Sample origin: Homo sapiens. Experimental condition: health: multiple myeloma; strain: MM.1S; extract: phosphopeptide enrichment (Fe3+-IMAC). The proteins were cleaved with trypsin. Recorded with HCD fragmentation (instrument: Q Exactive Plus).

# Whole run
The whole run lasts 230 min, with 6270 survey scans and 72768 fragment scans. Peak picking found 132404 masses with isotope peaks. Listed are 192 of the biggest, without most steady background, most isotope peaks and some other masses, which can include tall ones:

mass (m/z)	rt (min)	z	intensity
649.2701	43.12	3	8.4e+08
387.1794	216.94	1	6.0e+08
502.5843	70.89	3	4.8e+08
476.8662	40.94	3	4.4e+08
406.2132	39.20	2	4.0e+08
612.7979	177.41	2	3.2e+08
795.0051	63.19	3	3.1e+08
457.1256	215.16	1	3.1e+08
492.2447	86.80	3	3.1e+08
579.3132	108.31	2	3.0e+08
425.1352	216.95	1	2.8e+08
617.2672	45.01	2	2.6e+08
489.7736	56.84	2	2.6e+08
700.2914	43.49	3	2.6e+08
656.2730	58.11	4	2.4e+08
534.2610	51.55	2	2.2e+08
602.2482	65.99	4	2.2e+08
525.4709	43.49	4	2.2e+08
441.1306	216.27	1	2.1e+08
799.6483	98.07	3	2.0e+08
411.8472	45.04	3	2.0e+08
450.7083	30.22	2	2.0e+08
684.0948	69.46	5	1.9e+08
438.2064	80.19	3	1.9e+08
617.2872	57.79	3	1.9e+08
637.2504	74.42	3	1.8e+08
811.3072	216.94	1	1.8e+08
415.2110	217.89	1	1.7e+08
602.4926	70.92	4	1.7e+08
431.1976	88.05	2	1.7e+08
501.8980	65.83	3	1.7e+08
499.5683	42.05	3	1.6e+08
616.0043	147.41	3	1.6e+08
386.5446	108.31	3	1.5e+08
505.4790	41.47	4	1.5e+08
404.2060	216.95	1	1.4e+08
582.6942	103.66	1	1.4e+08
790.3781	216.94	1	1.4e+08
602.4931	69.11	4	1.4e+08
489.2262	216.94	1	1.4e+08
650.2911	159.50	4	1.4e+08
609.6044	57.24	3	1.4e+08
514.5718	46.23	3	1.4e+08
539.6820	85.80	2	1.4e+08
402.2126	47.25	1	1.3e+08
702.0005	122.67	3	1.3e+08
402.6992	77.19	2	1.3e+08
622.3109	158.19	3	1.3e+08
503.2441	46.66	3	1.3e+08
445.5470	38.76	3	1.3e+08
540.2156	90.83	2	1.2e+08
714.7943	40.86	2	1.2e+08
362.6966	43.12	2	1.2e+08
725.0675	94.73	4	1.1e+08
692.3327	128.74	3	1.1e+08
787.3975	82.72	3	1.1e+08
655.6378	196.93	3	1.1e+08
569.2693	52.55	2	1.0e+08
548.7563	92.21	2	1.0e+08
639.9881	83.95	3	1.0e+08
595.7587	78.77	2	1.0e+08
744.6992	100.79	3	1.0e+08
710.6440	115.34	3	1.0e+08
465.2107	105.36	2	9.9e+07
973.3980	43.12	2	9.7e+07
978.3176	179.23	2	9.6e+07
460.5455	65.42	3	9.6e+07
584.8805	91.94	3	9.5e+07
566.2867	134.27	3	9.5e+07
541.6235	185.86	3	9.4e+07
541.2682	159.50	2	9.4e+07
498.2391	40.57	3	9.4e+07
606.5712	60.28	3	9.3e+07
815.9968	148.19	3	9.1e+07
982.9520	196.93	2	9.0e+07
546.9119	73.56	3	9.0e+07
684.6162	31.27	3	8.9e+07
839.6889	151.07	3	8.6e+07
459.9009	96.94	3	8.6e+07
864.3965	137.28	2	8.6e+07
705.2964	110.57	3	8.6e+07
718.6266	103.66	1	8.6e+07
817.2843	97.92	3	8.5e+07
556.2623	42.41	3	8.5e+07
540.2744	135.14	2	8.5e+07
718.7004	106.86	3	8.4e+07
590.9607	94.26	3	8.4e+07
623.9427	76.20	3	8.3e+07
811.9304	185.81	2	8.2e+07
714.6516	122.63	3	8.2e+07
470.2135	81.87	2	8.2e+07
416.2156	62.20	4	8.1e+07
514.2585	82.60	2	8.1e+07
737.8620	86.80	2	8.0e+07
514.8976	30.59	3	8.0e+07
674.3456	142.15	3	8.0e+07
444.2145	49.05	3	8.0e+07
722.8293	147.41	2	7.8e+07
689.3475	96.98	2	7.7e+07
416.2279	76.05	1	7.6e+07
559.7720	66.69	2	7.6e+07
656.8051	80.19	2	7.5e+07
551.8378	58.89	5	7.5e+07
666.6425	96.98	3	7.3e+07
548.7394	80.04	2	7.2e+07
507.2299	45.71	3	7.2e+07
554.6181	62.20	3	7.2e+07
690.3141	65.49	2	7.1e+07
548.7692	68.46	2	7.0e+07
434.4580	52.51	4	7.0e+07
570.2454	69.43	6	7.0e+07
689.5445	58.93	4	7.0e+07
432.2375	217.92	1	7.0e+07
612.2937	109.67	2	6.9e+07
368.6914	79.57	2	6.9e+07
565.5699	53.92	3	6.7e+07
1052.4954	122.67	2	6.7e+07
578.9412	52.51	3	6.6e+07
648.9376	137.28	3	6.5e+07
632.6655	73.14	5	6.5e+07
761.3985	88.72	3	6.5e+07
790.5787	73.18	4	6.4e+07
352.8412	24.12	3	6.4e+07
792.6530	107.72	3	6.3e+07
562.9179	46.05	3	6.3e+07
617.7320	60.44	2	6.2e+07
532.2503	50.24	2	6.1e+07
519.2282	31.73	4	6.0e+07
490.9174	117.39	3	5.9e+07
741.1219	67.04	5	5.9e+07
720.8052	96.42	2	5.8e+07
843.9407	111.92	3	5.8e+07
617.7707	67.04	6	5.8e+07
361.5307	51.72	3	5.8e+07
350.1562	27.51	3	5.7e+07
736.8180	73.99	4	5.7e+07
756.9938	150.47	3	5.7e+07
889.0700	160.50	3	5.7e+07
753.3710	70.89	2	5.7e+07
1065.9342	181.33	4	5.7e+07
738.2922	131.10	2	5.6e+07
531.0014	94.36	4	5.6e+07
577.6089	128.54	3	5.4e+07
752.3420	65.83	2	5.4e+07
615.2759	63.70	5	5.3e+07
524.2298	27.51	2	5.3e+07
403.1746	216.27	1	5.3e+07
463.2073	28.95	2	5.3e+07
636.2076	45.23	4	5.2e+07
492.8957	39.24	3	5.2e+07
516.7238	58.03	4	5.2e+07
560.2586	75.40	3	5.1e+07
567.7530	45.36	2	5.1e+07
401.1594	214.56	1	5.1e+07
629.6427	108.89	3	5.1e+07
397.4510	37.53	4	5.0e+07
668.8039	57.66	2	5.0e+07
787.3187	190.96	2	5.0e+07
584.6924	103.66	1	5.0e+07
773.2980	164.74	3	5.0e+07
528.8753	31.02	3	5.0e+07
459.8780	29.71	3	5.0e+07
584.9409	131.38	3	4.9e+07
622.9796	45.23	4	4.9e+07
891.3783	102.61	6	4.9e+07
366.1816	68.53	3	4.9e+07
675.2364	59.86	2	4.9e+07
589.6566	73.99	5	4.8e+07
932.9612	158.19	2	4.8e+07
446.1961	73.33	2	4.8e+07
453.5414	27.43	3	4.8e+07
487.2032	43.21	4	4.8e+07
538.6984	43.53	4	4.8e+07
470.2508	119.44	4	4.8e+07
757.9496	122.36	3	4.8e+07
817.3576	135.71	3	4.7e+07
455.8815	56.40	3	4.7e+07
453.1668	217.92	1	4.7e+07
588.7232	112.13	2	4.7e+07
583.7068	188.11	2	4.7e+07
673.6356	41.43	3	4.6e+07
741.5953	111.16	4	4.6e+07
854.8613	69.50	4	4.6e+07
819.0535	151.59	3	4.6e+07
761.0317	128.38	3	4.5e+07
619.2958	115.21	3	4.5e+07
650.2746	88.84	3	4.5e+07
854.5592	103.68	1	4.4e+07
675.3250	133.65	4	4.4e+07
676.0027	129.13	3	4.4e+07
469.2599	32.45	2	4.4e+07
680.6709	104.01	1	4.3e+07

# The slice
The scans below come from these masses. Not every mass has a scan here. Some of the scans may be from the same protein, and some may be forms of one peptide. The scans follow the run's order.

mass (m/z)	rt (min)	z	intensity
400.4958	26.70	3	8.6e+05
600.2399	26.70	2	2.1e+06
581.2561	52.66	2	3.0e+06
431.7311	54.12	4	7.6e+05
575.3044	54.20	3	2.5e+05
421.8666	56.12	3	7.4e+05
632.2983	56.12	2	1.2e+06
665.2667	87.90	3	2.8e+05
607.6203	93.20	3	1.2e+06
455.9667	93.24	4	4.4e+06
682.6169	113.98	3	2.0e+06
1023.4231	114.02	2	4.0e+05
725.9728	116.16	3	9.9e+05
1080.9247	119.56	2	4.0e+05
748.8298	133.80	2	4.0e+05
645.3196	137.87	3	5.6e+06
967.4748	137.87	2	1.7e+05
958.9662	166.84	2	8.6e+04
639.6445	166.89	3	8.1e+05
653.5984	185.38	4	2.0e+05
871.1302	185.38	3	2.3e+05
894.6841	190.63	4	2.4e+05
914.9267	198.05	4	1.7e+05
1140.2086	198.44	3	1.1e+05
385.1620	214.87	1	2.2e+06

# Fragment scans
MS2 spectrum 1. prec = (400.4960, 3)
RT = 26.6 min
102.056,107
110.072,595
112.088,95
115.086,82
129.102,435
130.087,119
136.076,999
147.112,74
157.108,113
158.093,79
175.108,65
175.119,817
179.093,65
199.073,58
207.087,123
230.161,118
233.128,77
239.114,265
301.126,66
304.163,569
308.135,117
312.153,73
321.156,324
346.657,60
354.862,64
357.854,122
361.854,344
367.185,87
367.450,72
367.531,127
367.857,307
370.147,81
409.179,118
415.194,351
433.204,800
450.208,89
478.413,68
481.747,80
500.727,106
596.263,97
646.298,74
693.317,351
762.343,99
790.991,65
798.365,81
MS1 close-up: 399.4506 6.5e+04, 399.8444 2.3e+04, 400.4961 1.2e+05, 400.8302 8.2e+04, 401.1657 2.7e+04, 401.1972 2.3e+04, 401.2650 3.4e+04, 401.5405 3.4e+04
Annotation:
- y(1), 175.119
- y(2), 304.163
- y(3), 433.204
- y(4), 596.263
- y(5), 693.317
- y(1)-H2O, 157.108
- y(1)-NH3, 158.093
- y(3)-H2O, 415.194
- y(6)-H3PO4, 762.343
- y(7)-H3PO4++, 450.208
- y(8)-H3PO4++, 500.727
- b(4)-H3PO4, 409.179
- a(2), 175.108
- int TH, 239.114
- immonium E, 102.056
- immonium H, 110.072
- immonium R-NH3, 112.088
- immonium Y, 136.076
Ranking:
1. TTHS[Phospho]PYEER	0.95

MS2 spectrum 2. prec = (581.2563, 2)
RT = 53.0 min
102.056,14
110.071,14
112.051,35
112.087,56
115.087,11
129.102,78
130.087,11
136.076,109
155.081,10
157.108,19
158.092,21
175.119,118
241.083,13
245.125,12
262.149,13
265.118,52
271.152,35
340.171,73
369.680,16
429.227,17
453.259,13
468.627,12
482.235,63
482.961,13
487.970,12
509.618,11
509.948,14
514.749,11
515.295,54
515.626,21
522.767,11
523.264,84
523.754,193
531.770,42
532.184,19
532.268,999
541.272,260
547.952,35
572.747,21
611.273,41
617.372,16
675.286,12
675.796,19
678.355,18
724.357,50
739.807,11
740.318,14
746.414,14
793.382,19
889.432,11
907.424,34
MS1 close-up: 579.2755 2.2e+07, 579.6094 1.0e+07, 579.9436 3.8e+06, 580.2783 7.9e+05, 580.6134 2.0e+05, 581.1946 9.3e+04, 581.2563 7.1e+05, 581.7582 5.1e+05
Annotation:
- y(1), 175.119
- y(2), 262.149
- y(4), 482.235
- y(5), 611.273
- y(6), 724.357
- b(2), 271.152
- y(1)-H2O, 157.108
- y(1)-NH3, 158.092
- y(2)-NH3, 245.125
- y(7)-H3PO4, 793.382
- y(8)-H3PO4, 907.424
- b(3)-H3PO4, 340.171
- b(4)-H3PO4, 453.259
- b(8)-H3PO4, 889.432
- p-H3PO4++, 532.268
- p-NH3++, 572.747
- immonium E, 102.056
- immonium R-NH3, 112.087
- immonium Y, 136.076
Ranking:
1. RNS[Phospho]LEGYSR	0.99

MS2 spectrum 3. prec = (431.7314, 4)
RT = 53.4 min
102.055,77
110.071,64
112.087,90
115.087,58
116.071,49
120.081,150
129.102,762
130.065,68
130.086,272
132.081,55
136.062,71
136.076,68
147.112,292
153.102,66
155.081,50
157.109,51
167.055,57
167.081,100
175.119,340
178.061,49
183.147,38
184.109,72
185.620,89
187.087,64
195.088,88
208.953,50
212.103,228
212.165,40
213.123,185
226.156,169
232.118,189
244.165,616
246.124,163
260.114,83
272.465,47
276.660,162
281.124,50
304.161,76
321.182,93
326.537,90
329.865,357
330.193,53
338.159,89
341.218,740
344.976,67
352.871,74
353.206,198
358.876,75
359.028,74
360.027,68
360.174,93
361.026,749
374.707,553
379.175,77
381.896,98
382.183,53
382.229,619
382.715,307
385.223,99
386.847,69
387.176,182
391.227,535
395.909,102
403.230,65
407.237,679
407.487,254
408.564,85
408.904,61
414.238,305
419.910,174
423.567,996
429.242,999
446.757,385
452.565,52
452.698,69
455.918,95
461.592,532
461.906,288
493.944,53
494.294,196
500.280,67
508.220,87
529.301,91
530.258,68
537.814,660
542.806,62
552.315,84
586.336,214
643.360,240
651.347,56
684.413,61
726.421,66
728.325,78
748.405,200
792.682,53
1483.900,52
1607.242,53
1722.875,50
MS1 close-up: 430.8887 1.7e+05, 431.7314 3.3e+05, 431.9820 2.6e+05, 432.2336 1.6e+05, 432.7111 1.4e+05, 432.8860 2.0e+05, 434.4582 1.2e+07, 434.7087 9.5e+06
Annotation:
- y(1), 147.112
- y(2), 244.165
- y(3), 341.218
- y(5), 552.315
- y(5)++, 276.660
- b(3)++, 185.620
- b(7)++, 382.715
- b(8)++, 446.757
- b(12)+++, 461.906
- y(1)-H2O, 129.102
- y(1)-NH3, 130.086
- y(2)-H2O, 226.156
- b(3)-NH3, 353.206
- b(9)-H2O++, 494.294
- b(10)-H3PO4++, 537.814
- b(11)-H3PO4++, 586.336
- b(12)-H3PO4++, 643.360
- p-H3PO4++++, 407.237
- immonium E, 102.055
- immonium R-NH3, 112.087
- p-H3PO4++++ iso1, 407.487
Ranking:
1. RGRPPAEKLS[Phospho]PNPPK	0.99

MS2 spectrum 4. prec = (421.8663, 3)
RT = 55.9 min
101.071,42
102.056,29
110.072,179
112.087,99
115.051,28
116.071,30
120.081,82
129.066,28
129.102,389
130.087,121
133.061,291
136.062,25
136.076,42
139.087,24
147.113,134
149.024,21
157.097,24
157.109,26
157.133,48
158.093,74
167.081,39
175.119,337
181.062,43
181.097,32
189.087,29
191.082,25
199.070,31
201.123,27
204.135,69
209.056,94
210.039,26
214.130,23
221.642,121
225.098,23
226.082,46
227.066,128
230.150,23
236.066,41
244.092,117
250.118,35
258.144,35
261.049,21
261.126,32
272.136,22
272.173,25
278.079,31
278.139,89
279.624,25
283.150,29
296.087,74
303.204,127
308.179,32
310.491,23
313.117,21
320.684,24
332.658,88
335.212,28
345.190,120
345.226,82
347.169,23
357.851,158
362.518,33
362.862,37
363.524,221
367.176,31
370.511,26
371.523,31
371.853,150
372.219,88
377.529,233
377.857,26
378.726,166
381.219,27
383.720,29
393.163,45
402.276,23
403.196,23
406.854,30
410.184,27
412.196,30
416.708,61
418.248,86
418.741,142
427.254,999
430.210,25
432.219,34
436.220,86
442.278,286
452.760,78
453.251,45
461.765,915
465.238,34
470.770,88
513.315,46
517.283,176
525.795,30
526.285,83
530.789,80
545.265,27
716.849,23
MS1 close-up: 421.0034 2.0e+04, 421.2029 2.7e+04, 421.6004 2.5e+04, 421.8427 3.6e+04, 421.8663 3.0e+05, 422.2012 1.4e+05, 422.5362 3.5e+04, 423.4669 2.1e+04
Annotation:
- y(1), 175.119
- y(3), 345.226
- y(4), 442.278
- y(4)++, 221.642
- y(5), 513.315
- y(6)++, 335.212
- y(7)++, 378.726
- y(8)++, 427.254
- b(2), 244.092
- y(1)-H2O, 157.109
- y(1)-NH3, 158.093
- y(8)-H2O++, 418.248
- y(8)-NH3++, 418.741
- y(9)-H3PO4++, 461.765
- y(10)-H3PO4++, 525.795
- b(2)-H2O, 226.082
- b(2)-NH3, 227.066
- b(3)-H3PO4, 313.117
- immonium Q, 101.071
- immonium R-NH3, 112.087
Ranking:
1. DQS[Phospho]PSRAPGLR	0.99

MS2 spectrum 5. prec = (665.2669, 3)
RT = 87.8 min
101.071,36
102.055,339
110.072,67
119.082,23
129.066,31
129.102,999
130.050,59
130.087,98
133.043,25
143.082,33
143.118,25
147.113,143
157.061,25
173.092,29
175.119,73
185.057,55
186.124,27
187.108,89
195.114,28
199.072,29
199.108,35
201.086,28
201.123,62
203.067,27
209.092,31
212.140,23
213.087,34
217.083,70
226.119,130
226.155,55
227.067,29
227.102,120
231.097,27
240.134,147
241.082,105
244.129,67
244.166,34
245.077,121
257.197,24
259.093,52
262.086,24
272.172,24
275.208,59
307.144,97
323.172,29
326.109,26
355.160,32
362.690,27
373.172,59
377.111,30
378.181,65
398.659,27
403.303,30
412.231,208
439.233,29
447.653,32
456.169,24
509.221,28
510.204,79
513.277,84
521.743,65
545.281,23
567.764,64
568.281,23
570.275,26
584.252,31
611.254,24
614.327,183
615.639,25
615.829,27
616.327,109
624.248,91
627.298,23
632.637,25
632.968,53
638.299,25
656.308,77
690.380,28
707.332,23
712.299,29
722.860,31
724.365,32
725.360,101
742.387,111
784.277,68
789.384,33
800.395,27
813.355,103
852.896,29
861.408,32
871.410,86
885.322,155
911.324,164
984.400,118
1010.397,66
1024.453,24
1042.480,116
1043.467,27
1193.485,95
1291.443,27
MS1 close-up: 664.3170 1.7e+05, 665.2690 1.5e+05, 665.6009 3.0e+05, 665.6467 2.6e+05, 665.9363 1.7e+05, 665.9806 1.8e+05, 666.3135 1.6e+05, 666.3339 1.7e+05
Annotation:
- y(1), 147.113
- y(2), 307.144
- y(3), 378.181
- y(4), 509.221
- y(5), 624.248
- y(6), 784.277
- y(7), 885.322
- y(8), 984.400
- b(2), 186.124
- b(7)++, 398.659
- b(8), 911.324
- b(8)++, 456.169
- b(9), 1010.397
- y(1)-H2O, 129.102
- y(1)-NH3, 130.087
- b(6)-NH3++, 326.109
- b(8)-H3PO4, 813.355
- b(8)-NH3++, 447.653
- b(11)-NH3, 1193.485
- int TC[Carbamidomethyl]D, 377.111
- immonium Q, 101.071
- immonium C(cam), 133.043
Ranking:
1. KGS[Phospho]SNNQDVVTC[Carbamidomethyl]DMAC[Carbamidomethyl]K	0.55
2. KGSS[Phospho]NNQDVVTC[Carbamidomethyl]DMAC[Carbamidomethyl]K	0.40
Too few site-determining ions to place the modification firmly.

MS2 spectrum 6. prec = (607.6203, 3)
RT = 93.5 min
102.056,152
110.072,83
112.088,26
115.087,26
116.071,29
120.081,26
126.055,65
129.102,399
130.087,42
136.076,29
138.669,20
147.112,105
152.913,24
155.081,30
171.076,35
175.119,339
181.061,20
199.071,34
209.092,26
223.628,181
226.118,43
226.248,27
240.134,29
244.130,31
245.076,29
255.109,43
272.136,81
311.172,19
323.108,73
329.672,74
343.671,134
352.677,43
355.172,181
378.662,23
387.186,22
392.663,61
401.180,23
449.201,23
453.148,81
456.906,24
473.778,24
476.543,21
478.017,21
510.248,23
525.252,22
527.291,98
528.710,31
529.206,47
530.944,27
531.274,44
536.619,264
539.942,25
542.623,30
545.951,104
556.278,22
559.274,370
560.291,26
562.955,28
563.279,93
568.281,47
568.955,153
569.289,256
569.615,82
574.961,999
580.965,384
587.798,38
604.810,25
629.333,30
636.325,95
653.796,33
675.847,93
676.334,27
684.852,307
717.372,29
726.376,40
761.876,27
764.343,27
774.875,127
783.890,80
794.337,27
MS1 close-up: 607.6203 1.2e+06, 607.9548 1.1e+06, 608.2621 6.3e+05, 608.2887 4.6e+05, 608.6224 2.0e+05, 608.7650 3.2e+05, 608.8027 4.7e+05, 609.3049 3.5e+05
Annotation:
- y(1), 175.119
- y(3)++, 223.628
- y(9)++, 587.798
- y(10)++, 636.325
- y(11)++, 684.852
- y(11)+++, 456.906
- b(2), 272.136
- b(3), 453.148
- b(6)++, 392.663
- b(7)++, 449.201
- y(6)-NH3, 794.337
- y(11)-H2O++, 675.847
- y(11)-NH3++, 676.334
- y(12)-H3PO4++, 726.376
- b(2)-NH3, 255.109
- b(3)-H3PO4, 355.172
- b(6)-H3PO4++, 343.671
- b(12)-H3PO4++, 717.372
- b(13)-H3PO4++, 774.875
- p-H3PO4+++, 574.961
- immonium H, 110.072
- immonium R-NH3, 112.088
- immonium Y, 136.076
Ranking:
1. DRT[Phospho]PPHLLYSDRDR	0.99

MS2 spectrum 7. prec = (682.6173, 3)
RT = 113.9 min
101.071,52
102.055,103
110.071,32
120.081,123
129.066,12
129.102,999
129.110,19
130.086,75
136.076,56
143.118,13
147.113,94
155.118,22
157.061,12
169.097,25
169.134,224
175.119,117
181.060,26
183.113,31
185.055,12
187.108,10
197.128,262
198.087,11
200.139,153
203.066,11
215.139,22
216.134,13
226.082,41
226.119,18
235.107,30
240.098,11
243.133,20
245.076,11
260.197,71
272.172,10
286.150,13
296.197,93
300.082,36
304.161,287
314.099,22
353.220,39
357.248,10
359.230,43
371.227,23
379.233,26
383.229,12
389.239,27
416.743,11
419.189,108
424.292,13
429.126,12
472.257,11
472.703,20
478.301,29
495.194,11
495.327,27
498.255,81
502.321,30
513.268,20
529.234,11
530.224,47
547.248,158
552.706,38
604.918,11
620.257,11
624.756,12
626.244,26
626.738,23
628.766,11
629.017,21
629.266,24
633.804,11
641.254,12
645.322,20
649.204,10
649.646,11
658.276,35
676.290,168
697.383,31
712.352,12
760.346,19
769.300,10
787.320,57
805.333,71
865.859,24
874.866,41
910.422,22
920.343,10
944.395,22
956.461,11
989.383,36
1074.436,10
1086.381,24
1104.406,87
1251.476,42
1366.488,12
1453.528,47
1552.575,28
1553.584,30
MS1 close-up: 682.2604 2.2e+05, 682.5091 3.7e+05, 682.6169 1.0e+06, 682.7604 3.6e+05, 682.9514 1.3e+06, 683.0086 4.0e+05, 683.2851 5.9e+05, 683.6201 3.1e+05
Annotation:
- y(1), 175.119
- y(2), 304.161
- y(3), 419.189
- y(4), 547.248
- y(5), 676.290
- y(6), 805.333
- b(2), 200.139
- b(5), 495.327
- b(7), 697.383
- y(2)-H2O, 286.150
- y(4)-H2O, 529.234
- y(4)-NH3, 530.224
- y(5)-H2O, 658.276
- y(6)-H2O, 787.320
- y(8)-H3PO4, 989.383
- y(8)-H3PO4++, 495.194
- y(9)-H3PO4, 1104.406
- y(9)-H3PO4++, 552.706
- y(10)-H3PO4, 1251.476
- y(10)-H3PO4++, 626.244
- y(12)-H3PO4, 1453.528
- y(15)-H3PO4++, 874.866
- b(2)-NH3, 183.113
- b(4)-NH3, 379.233
- b(5)-NH3, 478.301
- int PVV, 296.197
- int PVVS, 383.229
- int KPVV, 424.292
- int PVVSD, 498.255
- int PVVSDF, 645.322
- immonium Q, 101.071
- immonium E, 102.055
- immonium F, 120.081
Ranking:
1. AKPVVSDFDS[Phospho]DEEQDER	0.98

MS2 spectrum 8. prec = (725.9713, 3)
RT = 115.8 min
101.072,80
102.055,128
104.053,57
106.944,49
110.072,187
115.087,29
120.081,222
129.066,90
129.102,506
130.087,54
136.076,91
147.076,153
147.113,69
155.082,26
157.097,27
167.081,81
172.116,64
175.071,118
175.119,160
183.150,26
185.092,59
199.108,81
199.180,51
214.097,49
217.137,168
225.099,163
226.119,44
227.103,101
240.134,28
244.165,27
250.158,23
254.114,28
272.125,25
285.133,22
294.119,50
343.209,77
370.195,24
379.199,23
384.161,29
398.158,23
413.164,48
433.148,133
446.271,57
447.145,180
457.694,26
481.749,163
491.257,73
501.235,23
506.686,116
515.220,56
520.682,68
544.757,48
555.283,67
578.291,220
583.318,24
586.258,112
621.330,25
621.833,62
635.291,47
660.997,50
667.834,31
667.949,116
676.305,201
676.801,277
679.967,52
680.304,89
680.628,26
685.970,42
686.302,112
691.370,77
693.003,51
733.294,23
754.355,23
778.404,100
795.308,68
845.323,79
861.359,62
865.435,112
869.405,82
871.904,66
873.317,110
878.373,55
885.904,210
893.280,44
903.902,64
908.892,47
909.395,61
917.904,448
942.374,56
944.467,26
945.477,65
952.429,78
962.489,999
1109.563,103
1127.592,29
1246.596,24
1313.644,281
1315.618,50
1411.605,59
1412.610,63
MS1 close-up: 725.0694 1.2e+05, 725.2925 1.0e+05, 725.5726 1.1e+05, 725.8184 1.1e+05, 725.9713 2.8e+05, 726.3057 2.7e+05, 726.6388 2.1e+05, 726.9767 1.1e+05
Annotation:
- y(1), 175.119
- y(4), 491.257
- y(5), 578.291
- y(6), 691.370
- y(7), 778.404
- y(8), 865.435
- y(9), 962.489
- y(9)++, 481.749
- y(10), 1109.563
- y(10)++, 555.283
- y(13)++, 754.355
- y(15)++, 869.405
- y(17)+++, 667.949
- b(2), 175.071
- b(3), 272.125
- y(9)-H2O, 944.467
- y(9)-NH3, 945.477
- y(16)-H3PO4++, 903.902
- b(3)-H2O, 254.114
- b(17)-NH3++, 942.374
- a(2), 147.076
- immonium Q, 101.072
- immonium E, 102.055
- immonium M, 104.053
- immonium H, 110.072
- immonium F, 120.081
Ranking:
1. SSPS[Phospho]TENM[Oxidation]HFPSSISSQTR	0.85
2. SSPST[Phospho]ENM[Oxidation]HFPSSISSQTR	0.15
Too few site-determining ions to place the modification firmly.

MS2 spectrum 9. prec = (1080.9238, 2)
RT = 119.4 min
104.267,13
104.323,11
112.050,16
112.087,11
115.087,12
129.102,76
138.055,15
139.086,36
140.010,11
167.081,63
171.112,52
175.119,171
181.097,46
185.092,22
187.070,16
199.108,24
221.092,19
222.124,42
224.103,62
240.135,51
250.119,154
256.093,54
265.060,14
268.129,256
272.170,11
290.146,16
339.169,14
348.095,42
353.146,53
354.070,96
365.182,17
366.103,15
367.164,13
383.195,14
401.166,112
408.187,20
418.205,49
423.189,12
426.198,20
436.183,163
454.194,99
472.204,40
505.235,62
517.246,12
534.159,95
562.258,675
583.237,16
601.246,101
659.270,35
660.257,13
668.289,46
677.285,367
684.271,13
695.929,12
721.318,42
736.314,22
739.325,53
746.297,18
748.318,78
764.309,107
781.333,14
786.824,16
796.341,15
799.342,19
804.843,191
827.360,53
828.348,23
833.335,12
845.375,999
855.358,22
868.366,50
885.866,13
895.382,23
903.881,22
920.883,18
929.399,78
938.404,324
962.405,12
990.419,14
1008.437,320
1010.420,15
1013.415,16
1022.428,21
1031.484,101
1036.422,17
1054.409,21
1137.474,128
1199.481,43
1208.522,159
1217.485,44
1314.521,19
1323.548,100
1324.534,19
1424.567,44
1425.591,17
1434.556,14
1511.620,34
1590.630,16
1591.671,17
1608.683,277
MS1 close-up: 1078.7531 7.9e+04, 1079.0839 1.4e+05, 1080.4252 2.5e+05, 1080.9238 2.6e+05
Annotation:
- y(1), 175.119
- y(2), 290.146
- y(4), 418.205
- y(5), 505.235
- y(6), 562.258
- y(7), 677.285
- y(8), 748.318
- y(9), 845.375
- y(10), 1008.437
- y(11), 1137.474
- y(12), 1208.522
- y(13), 1323.548
- b(2), 187.070
- b(5), 472.204
- y(7)-H2O, 659.270
- y(7)-NH3, 660.257
- y(9)-H2O, 827.360
- y(9)-NH3, 828.348
- y(10)-H2O, 990.419
- y(19)-H3PO4++, 938.404
- b(3)-H2O, 256.093
- b(4)-H2O, 353.146
- b(5)-H2O, 454.194
- b(8)-H3PO4, 739.325
- b(12)-H3PO4, 1217.485
- int SP-H2O, 167.081
- int PT-CO, 171.112
- int PT-H2O, 181.097
- int SP, 185.092
- int PT, 199.108
- int PS[Phospho], 265.060
- int TPS[Phospho]-H2O, 348.095
- int TPS[Phospho], 366.103
- int SPTP, 383.195
- immonium R-NH3, 112.087
Ranking:
1. DASPTPS[Phospho]TDAEYPAN[Deamidated]GSGADR isolated at M+1	0.90

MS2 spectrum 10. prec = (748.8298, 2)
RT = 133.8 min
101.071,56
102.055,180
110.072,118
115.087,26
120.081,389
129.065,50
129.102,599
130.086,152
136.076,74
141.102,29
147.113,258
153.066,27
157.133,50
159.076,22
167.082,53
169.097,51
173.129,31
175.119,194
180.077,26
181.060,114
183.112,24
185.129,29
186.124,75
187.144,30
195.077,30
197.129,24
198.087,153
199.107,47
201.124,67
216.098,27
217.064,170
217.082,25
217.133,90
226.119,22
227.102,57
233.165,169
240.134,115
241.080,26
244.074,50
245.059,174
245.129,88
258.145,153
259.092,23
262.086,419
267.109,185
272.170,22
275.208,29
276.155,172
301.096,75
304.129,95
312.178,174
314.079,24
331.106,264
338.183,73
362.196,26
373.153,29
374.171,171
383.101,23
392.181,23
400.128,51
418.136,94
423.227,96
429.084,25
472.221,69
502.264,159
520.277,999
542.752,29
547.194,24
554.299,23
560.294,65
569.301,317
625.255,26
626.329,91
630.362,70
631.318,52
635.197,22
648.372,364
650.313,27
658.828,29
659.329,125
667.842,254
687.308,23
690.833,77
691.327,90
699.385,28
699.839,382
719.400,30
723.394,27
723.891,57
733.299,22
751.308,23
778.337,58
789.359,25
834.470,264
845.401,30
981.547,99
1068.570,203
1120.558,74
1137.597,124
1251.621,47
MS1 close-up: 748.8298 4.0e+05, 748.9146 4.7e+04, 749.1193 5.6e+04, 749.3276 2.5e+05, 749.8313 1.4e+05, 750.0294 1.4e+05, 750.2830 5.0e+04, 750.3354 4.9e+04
Annotation:
- y(1), 147.113
- y(2), 276.155
- y(3), 423.227
- y(4), 520.277
- y(5), 648.372
- y(7), 834.470
- y(8), 981.547
- y(9), 1068.570
- b(2), 262.086
- b(3), 429.084
- y(1)-H2O, 129.102
- y(1)-NH3, 130.086
- y(2)-H2O, 258.145
- y(4)-H2O, 502.264
- y(5)-H2O, 630.362
- y(10)-H3PO4, 1137.597
- y(10)-H3PO4++, 569.301
- b(2)-CH4SO, 198.087
- b(2)-H2O, 244.074
- b(2)-NH3, 245.059
- b(3)-H3PO4, 331.106
- b(4)-H3PO4, 418.136
- b(7)-H3PO4, 751.308
- p-H3PO4++, 699.839
- int PF-CO, 217.133
- int PF, 245.129
- int PFE, 374.171
- immonium E, 102.055
- immonium F, 120.081
Ranking:
1. M[Oxidation]NS[Phospho]SFSVKPFEK	0.99

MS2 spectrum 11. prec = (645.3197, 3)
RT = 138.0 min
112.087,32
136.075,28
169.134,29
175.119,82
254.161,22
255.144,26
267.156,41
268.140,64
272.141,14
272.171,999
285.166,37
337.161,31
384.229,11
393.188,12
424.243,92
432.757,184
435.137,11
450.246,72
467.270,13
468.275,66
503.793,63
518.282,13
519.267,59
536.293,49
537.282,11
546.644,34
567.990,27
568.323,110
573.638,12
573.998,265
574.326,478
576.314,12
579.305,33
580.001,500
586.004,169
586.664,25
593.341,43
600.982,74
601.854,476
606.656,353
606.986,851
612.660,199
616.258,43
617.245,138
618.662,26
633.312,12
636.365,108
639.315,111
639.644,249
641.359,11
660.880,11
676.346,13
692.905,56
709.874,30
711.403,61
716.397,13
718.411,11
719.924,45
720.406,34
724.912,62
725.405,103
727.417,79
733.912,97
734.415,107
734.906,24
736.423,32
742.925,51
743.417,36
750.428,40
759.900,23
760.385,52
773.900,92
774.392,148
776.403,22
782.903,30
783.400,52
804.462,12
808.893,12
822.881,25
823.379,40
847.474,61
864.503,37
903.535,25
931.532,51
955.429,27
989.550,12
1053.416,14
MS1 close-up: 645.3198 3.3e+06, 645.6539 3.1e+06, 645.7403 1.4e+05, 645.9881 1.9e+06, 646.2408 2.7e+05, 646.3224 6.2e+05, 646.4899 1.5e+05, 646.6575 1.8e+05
Annotation:
- y(1), 175.119
- y(2), 272.171
- y(6)++, 384.229
- y(7), 864.503
- y(7)++, 432.757
- y(8)++, 468.275
- y(9)++, 503.793
- y(11)++, 601.854
- b(2), 285.166
- y(2)-H2O, 254.161
- y(2)-NH3, 255.144
- y(6)-NH3, 750.428
- y(7)-NH3, 847.474
- y(7)-NH3++, 424.243
- y(9)-NH3, 989.550
- y(11)-NH3++, 593.341
- y(12)-H3PO4++, 636.365
- y(12)-H2O++, 676.346
- y(13)-H3PO4++, 692.905
- y(14)-H3PO4++, 776.403
- b(2)-H2O, 267.156
- b(2)-NH3, 268.140
- b(3)-NH3, 435.137
- b(4)-H3PO4, 467.270
- b(9)-NH3, 1053.416
- b(14)-H3PO4++, 782.903
- b(14)-H2O++, 822.881
- b(14)-NH3++, 823.379
- p-H3PO4+++, 612.660
- p-H2O+++, 639.315
- p-NH3+++, 639.644
- immonium R-NH3, 112.087
- b(14)-H3PO4++ iso1, 783.400
Ranking:
1. QRS[Phospho]LS[Phospho]PVAAPPLREPR	0.99

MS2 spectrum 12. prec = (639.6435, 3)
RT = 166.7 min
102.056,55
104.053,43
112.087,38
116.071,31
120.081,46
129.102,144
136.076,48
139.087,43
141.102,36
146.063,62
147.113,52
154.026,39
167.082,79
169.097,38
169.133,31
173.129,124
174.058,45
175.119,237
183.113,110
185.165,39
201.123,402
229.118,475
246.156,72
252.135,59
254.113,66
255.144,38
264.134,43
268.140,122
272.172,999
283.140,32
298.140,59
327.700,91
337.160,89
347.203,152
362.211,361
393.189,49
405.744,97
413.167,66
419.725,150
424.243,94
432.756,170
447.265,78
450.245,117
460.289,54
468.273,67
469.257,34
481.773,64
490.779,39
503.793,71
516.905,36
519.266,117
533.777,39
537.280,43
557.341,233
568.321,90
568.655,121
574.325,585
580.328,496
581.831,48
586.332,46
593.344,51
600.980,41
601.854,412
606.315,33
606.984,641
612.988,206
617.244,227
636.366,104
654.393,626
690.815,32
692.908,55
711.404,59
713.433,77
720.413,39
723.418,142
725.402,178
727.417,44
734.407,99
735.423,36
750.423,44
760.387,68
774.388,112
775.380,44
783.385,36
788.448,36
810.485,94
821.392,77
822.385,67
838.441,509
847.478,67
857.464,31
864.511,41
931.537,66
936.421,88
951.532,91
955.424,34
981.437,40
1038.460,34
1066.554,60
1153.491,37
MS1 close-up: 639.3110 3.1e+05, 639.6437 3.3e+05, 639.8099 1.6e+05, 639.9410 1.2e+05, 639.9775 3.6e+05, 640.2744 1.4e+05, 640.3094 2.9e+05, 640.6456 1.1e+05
Against scan 11, the neutral mass is about 17.03 Da lighter. The peaks in common include that scan's y(1), y(2), y(7), y(7)++, y(8)++, y(9)++ and y(11)++. Moved by the same mass: scan 11's b(2) to 268.140.
Annotation:
- y(1), 175.119
- y(2), 272.172
- y(7), 864.511
- y(7)++, 432.756
- y(8)++, 468.273
- y(9)++, 503.793
- y(11)++, 601.854
- b(2), 268.140
- y(2)-NH3, 255.144
- y(6)-NH3, 750.423
- y(7)-NH3, 847.478
- y(7)-NH3++, 424.243
- y(11)-NH3++, 593.344
- y(12)-H3PO4++, 636.366
- y(13)-H3PO4++, 692.908
- b(3)-H3PO4, 337.160
- b(4)-H3PO4, 450.245
- b(5)-H3PO4, 617.244
- b(14)-H3PO4++, 774.388
- p-H3PO4+++, 606.984
- immonium E, 102.056
- immonium R-NH3, 112.087
Ranking:
1. [Gln->pyro-Glu]-QRS[Phospho]LS[Phospho]PVAAPPLREPR	0.99

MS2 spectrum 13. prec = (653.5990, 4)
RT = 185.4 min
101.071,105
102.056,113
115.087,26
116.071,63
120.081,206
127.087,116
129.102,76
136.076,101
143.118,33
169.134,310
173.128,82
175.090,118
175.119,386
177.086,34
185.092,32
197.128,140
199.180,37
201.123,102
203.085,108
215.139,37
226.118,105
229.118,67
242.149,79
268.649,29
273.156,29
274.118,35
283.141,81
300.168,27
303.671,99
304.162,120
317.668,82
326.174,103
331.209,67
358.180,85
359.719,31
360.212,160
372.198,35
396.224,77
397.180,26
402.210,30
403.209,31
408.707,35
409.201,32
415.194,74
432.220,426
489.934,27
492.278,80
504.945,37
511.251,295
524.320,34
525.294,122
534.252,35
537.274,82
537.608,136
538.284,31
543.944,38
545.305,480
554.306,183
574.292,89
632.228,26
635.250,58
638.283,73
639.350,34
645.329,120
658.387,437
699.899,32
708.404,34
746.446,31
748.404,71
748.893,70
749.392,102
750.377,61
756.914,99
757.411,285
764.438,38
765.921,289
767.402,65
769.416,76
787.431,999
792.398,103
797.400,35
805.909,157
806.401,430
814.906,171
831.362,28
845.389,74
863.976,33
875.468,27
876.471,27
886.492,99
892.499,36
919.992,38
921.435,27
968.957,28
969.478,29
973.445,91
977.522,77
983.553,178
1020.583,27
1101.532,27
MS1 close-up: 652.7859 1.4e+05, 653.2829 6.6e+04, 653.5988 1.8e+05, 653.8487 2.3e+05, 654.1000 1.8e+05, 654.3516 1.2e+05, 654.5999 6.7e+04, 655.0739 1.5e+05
Annotation:
- y(1), 175.119
- y(2), 304.162
- y(3), 432.220
- y(4), 545.305
- y(4)++, 273.156
- y(5), 658.387
- y(6), 787.431
- y(7), 886.492
- y(8), 983.553
- y(8)++, 492.278
- b(3), 372.198
- b(14)++, 814.906
- y(3)-NH3, 415.194
- y(6)-H2O, 769.416
- b(5)-H3PO4, 554.306
- b(5)-NH3, 635.250
- b(7)-H3PO4, 764.438
- b(7)-NH3, 845.389
- b(8)-H3PO4, 892.499
- b(8)-NH3, 973.445
- b(13)-H3PO4++, 708.404
- b(14)-H3PO4++, 765.921
- b(14)-H2O++, 805.909
- b(14)-NH3++, 806.401
- b(16)-H3PO4++, 863.976
- a(1), 101.071
- int PV-CO, 169.134
- int PV, 197.128
- int LD-CO, 201.123
- int PQ, 226.118
- int LD, 229.118
- int IQ, 242.149
- int PQG, 283.141
- int PQGL, 396.224
- int PQGLD, 511.251
- immonium E, 102.056
Ranking:
1. QSRIS[Phospho]PIQKPQGLDPVEILQER	0.95

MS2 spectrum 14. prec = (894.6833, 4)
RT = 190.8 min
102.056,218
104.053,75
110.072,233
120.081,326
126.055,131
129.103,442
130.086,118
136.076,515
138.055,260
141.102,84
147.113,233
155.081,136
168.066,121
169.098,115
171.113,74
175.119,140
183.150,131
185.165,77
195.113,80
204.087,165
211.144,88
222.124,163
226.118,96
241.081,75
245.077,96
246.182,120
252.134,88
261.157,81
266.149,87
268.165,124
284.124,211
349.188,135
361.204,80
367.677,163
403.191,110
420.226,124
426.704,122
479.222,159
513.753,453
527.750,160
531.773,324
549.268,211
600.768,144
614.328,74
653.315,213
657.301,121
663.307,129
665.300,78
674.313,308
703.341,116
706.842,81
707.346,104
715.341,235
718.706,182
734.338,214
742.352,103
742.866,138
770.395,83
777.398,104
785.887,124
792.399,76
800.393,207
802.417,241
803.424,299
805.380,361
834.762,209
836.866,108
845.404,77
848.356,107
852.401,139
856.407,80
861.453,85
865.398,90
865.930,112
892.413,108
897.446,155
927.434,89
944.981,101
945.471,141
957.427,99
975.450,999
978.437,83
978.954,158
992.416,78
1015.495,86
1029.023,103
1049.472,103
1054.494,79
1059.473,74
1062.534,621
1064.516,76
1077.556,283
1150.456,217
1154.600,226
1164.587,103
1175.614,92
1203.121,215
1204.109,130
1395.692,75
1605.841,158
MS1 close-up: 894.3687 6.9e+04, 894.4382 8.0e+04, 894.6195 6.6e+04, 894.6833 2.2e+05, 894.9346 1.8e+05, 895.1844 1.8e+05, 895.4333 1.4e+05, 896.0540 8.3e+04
Annotation:
- y(1), 147.113
- y(6), 715.341
- y(7), 852.401
- y(7)++, 426.704
- y(9), 1062.534
- y(9)++, 531.773
- y(10), 1175.614
- y(12), 1395.692
- y(14), 1605.841
- y(14)++, 803.424
- y(17)++, 944.981
- y(19)++, 1029.023
- y(20)++, 1077.556
- y(20)+++, 718.706
- y(22)++, 1154.600
- y(23)++, 1203.121
- y(23)+++, 802.417
- y(24)+++, 834.762
- b(7), 663.307
- b(8), 734.338
- b(8)++, 367.677
- b(9), 805.380
- b(9)++, 403.191
- b(10), 892.413
- y(1)-H2O, 129.103
- y(1)-NH3, 130.086
- y(3)-H2O, 420.226
- b(11)-H3PO4, 975.450
- int PA-CO, 141.102
- int PG, 155.081
- int PA, 169.098
- int LG, 171.113
- int PL-CO, 183.150
- int PP, 195.113
- int PL, 211.144
- int PPG, 252.134
- int PPA, 266.149
- int PLG, 268.165
- int PAD, 284.124
- int PPPG, 349.188
- int PPAPAD, 549.268
- immonium H, 110.072
- immonium Y, 136.076
Ranking:
1. RSSSSSAAAST[Phospho]PPPGPPAPADPLGYLPLHGGYQYK isolated at M+1	0.95

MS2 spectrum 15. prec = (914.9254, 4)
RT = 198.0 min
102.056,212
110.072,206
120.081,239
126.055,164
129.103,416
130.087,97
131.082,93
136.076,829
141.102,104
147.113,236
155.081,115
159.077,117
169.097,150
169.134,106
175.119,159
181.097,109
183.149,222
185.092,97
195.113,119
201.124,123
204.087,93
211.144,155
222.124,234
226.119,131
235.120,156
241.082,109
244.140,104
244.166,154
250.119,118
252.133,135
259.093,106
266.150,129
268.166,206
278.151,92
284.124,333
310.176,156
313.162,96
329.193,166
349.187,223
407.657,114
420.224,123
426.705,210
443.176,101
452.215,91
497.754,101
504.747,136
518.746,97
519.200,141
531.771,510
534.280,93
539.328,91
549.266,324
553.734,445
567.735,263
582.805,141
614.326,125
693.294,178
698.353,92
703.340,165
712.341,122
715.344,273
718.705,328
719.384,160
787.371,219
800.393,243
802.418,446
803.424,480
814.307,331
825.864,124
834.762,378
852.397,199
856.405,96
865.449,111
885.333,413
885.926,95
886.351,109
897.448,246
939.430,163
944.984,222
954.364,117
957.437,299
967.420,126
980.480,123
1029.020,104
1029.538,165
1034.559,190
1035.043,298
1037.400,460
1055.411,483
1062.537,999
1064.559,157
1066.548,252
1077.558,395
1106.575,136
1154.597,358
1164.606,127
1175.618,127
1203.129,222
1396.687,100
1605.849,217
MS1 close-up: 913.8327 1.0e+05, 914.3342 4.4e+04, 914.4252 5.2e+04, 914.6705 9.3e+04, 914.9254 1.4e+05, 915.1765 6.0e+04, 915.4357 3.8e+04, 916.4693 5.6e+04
Annotation:
- y(1), 147.113
- y(2), 310.176
- y(6), 715.344
- y(7), 852.397
- y(7)++, 426.705
- y(9), 1062.537
- y(9)++, 531.771
- y(10), 1175.618
- y(12)++, 698.353
- y(14), 1605.849
- y(14)++, 803.424
- y(17)++, 944.984
- y(19)++, 1029.020
- y(20)++, 1077.558
- y(20)+++, 718.705
- y(22)++, 1154.597
- y(23)++, 1203.129
- y(23)+++, 802.418
- y(24)+++, 834.762
- b(2), 244.140
- b(8), 814.307
- b(8)++, 407.657
- b(9), 885.333
- b(9)++, 443.176
- y(1)-H2O, 129.103
- y(1)-NH3, 130.087
- y(3)-H2O, 420.224
- b(3)-H2O, 313.162
- b(9)-H3PO4, 787.371
- b(10)-H2O, 954.364
- b(11)-H3PO4, 1055.411
- int AS-CO, 131.082
- int PA-CO, 141.102
- int PG, 155.081
- int AS, 159.077
- int PA, 169.097
- int PL-CO, 183.149
- int PP, 195.113
- int PL, 211.144
- int PPG, 252.133
- int PPA, 266.150
- int PLG, 268.166
- int PAD, 284.124
- int PPPG, 349.187
- int PAPAD, 452.215
- int PPAPAD, 549.266
- immonium H, 110.072
- immonium Y, 136.076
Ranking:
1. RSSSSS[Phospho]AAAST[Phospho]PPPGPPAPADPLGYLPLHGGYQYK isolated at M+2	0.15
2. RSSSSS[Phospho]AAAS[Phospho]TPPPGPPAPADPLGYLPLHGGYQYK isolated at M+2	0.15
3. RSS[Phospho]SSSAAAST[Phospho]PPPGPPAPADPLGYLPLHGGYQYK isolated at M+2	0.15
4. RSS[Phospho]SSSAAAS[Phospho]TPPPGPPAPADPLGYLPLHGGYQYK isolated at M+2	0.15
5. other	0.40
Too few site-determining ions to place the modification firmly.

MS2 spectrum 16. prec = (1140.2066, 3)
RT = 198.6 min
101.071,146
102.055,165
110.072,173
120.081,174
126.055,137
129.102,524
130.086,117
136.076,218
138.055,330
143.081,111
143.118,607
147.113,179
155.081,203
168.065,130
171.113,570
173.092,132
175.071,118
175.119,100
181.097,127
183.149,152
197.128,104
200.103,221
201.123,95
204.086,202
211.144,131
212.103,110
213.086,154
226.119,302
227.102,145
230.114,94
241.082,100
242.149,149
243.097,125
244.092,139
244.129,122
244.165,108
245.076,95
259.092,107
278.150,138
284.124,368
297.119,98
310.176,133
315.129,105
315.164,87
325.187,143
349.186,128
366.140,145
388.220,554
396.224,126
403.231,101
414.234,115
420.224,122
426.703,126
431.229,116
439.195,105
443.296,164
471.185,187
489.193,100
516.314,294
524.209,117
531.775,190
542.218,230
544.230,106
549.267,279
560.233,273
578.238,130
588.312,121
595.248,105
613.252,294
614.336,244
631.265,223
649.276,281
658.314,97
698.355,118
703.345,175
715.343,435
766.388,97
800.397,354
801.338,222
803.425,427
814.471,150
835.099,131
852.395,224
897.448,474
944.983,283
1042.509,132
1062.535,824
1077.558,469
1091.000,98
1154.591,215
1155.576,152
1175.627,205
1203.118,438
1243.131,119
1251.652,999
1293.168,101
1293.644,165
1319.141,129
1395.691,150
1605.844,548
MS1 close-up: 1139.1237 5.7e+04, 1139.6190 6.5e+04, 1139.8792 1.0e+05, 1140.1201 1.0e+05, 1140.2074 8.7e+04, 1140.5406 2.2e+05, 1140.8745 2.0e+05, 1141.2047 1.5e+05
Annotation:
- y(1), 147.113
- y(2), 310.176
- y(5), 658.314
- y(6), 715.343
- y(7), 852.395
- y(7)++, 426.703
- y(9), 1062.535
- y(9)++, 531.775
- y(10), 1175.627
- y(10)++, 588.312
- y(12), 1395.691
- y(12)++, 698.355
- y(14), 1605.844
- y(14)++, 803.425
- y(17)++, 944.983
- y(20)++, 1077.558
- y(22)++, 1154.591
- y(23)++, 1203.118
- y(24)++, 1251.652
- b(2), 175.071
- b(7), 578.238
- b(8), 649.276
- y(1)-H2O, 129.102
- y(1)-NH3, 130.086
- y(3)-H2O, 420.224
- y(24)-NH3++, 1243.131
- y(25)-H3PO4++, 1293.168
- b(3)-H2O, 244.092
- b(6)-H2O, 489.193
- b(7)-H2O, 560.233
- b(8)-H2O, 631.265
- int SAA-H2O, 212.103
- int SAA, 230.114
- int PAD, 284.124
- int PPPG, 349.186
- int PLGY, 431.229
- int PPAPAD, 549.267
- immonium Q, 101.071
- immonium H, 110.072
- immonium Y, 136.076
Ranking:
1. SSSSSAAAST[Phospho]PPPGPPAPADPLGYLPLHGGYQYK	0.90
2. SSSSSAAAS[Phospho]TPPPGPPAPADPLGYLPLHGGYQYK	0.05
Too few site-determining ions to place the modification firmly.

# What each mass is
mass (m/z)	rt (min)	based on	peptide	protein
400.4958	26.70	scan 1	TTHS[Phospho]PYEER	RBM15B
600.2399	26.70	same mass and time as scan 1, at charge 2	TTHS[Phospho]PYEER	RBM15B
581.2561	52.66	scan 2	RNS[Phospho]LEGYSR	RBM15B
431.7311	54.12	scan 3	RGRPPAEKLS[Phospho]PNPPK	SMARCA2
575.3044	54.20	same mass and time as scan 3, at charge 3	RGRPPAEKLS[Phospho]PNPPK	SMARCA2
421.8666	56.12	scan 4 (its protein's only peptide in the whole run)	DQS[Phospho]PSRAPGLR	HMOX1 (rests on one peptide)
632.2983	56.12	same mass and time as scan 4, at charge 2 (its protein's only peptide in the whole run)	DQS[Phospho]PSRAPGLR	HMOX1 (rests on one peptide)
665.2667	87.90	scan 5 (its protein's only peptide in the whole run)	KGS[Phospho]SNNQDVVTC[Carbamidomethyl]DMAC[Carbamidomethyl]K (site uncertain)	TMEM214 (rests on one peptide)
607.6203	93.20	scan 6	DRT[Phospho]PPHLLYSDRDR	RBM15B
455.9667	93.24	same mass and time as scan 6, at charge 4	DRT[Phospho]PPHLLYSDRDR	RBM15B
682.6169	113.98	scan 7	AKPVVSDFDS[Phospho]DEEQDER	SMARCA2
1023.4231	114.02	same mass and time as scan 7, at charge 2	AKPVVSDFDS[Phospho]DEEQDER	SMARCA2
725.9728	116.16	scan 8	SSPS[Phospho]TENM[Oxidation]HFPSSISSQTR (site uncertain)	DENND4A
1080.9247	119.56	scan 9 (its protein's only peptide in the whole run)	DASPTPS[Phospho]TDAEYPAN[Deamidated]GSGADR isolated at M+1	NCK2 (rests on one peptide)
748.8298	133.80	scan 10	M[Oxidation]NS[Phospho]SFSVKPFEK	DENND4A
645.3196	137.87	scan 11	QRS[Phospho]LS[Phospho]PVAAPPLREPR	RBM15B
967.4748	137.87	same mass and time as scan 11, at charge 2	QRS[Phospho]LS[Phospho]PVAAPPLREPR	RBM15B
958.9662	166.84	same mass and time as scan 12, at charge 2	[Gln->pyro-Glu]-QRS[Phospho]LS[Phospho]PVAAPPLREPR	RBM15B
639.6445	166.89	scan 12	[Gln->pyro-Glu]-QRS[Phospho]LS[Phospho]PVAAPPLREPR	RBM15B
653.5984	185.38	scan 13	QSRIS[Phospho]PIQKPQGLDPVEILQER	SMARCA2
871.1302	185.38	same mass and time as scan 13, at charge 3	QSRIS[Phospho]PIQKPQGLDPVEILQER	SMARCA2
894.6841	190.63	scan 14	RSSSSSAAAST[Phospho]PPPGPPAPADPLGYLPLHGGYQYK isolated at M+1	RBM15B
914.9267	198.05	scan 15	RSSSSS[Phospho]AAAST[Phospho]PPPGPPAPADPLGYLPLHGGYQYK isolated at M+2 (only a guess)	RBM15B, if the peptide is right
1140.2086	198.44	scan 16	SSSSSAAAST[Phospho]PPPGPPAPADPLGYLPLHGGYQYK (site uncertain)	RBM15B
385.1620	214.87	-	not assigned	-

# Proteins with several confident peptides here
- Scans 1, 2, 6, 11, 12, 14 and 16: 6 peptides of Putative RNA-binding protein 15B (RBM15B, Q8NDT2). These scans cover residues 228-278, 530-543, 560-568 and 606-614 of its 890 residues. Scan 15 may belong here too.
- Scans 3, 7 and 13: 3 peptides of SWI/SNF-related matrix-associated actin-dependent regulator of chromatin subfamily A member 2 (SMARCA2, P51531). These scans cover residues 325-346, 1368-1382 and 1563-1579 of its 1590 residues.
- Scans 8 and 10: 2 peptides of C-myc promoter-binding protein (DENND4A, Q7Z401). These scans cover residues 1149-1160 and 1508-1526 of its 1863 residues.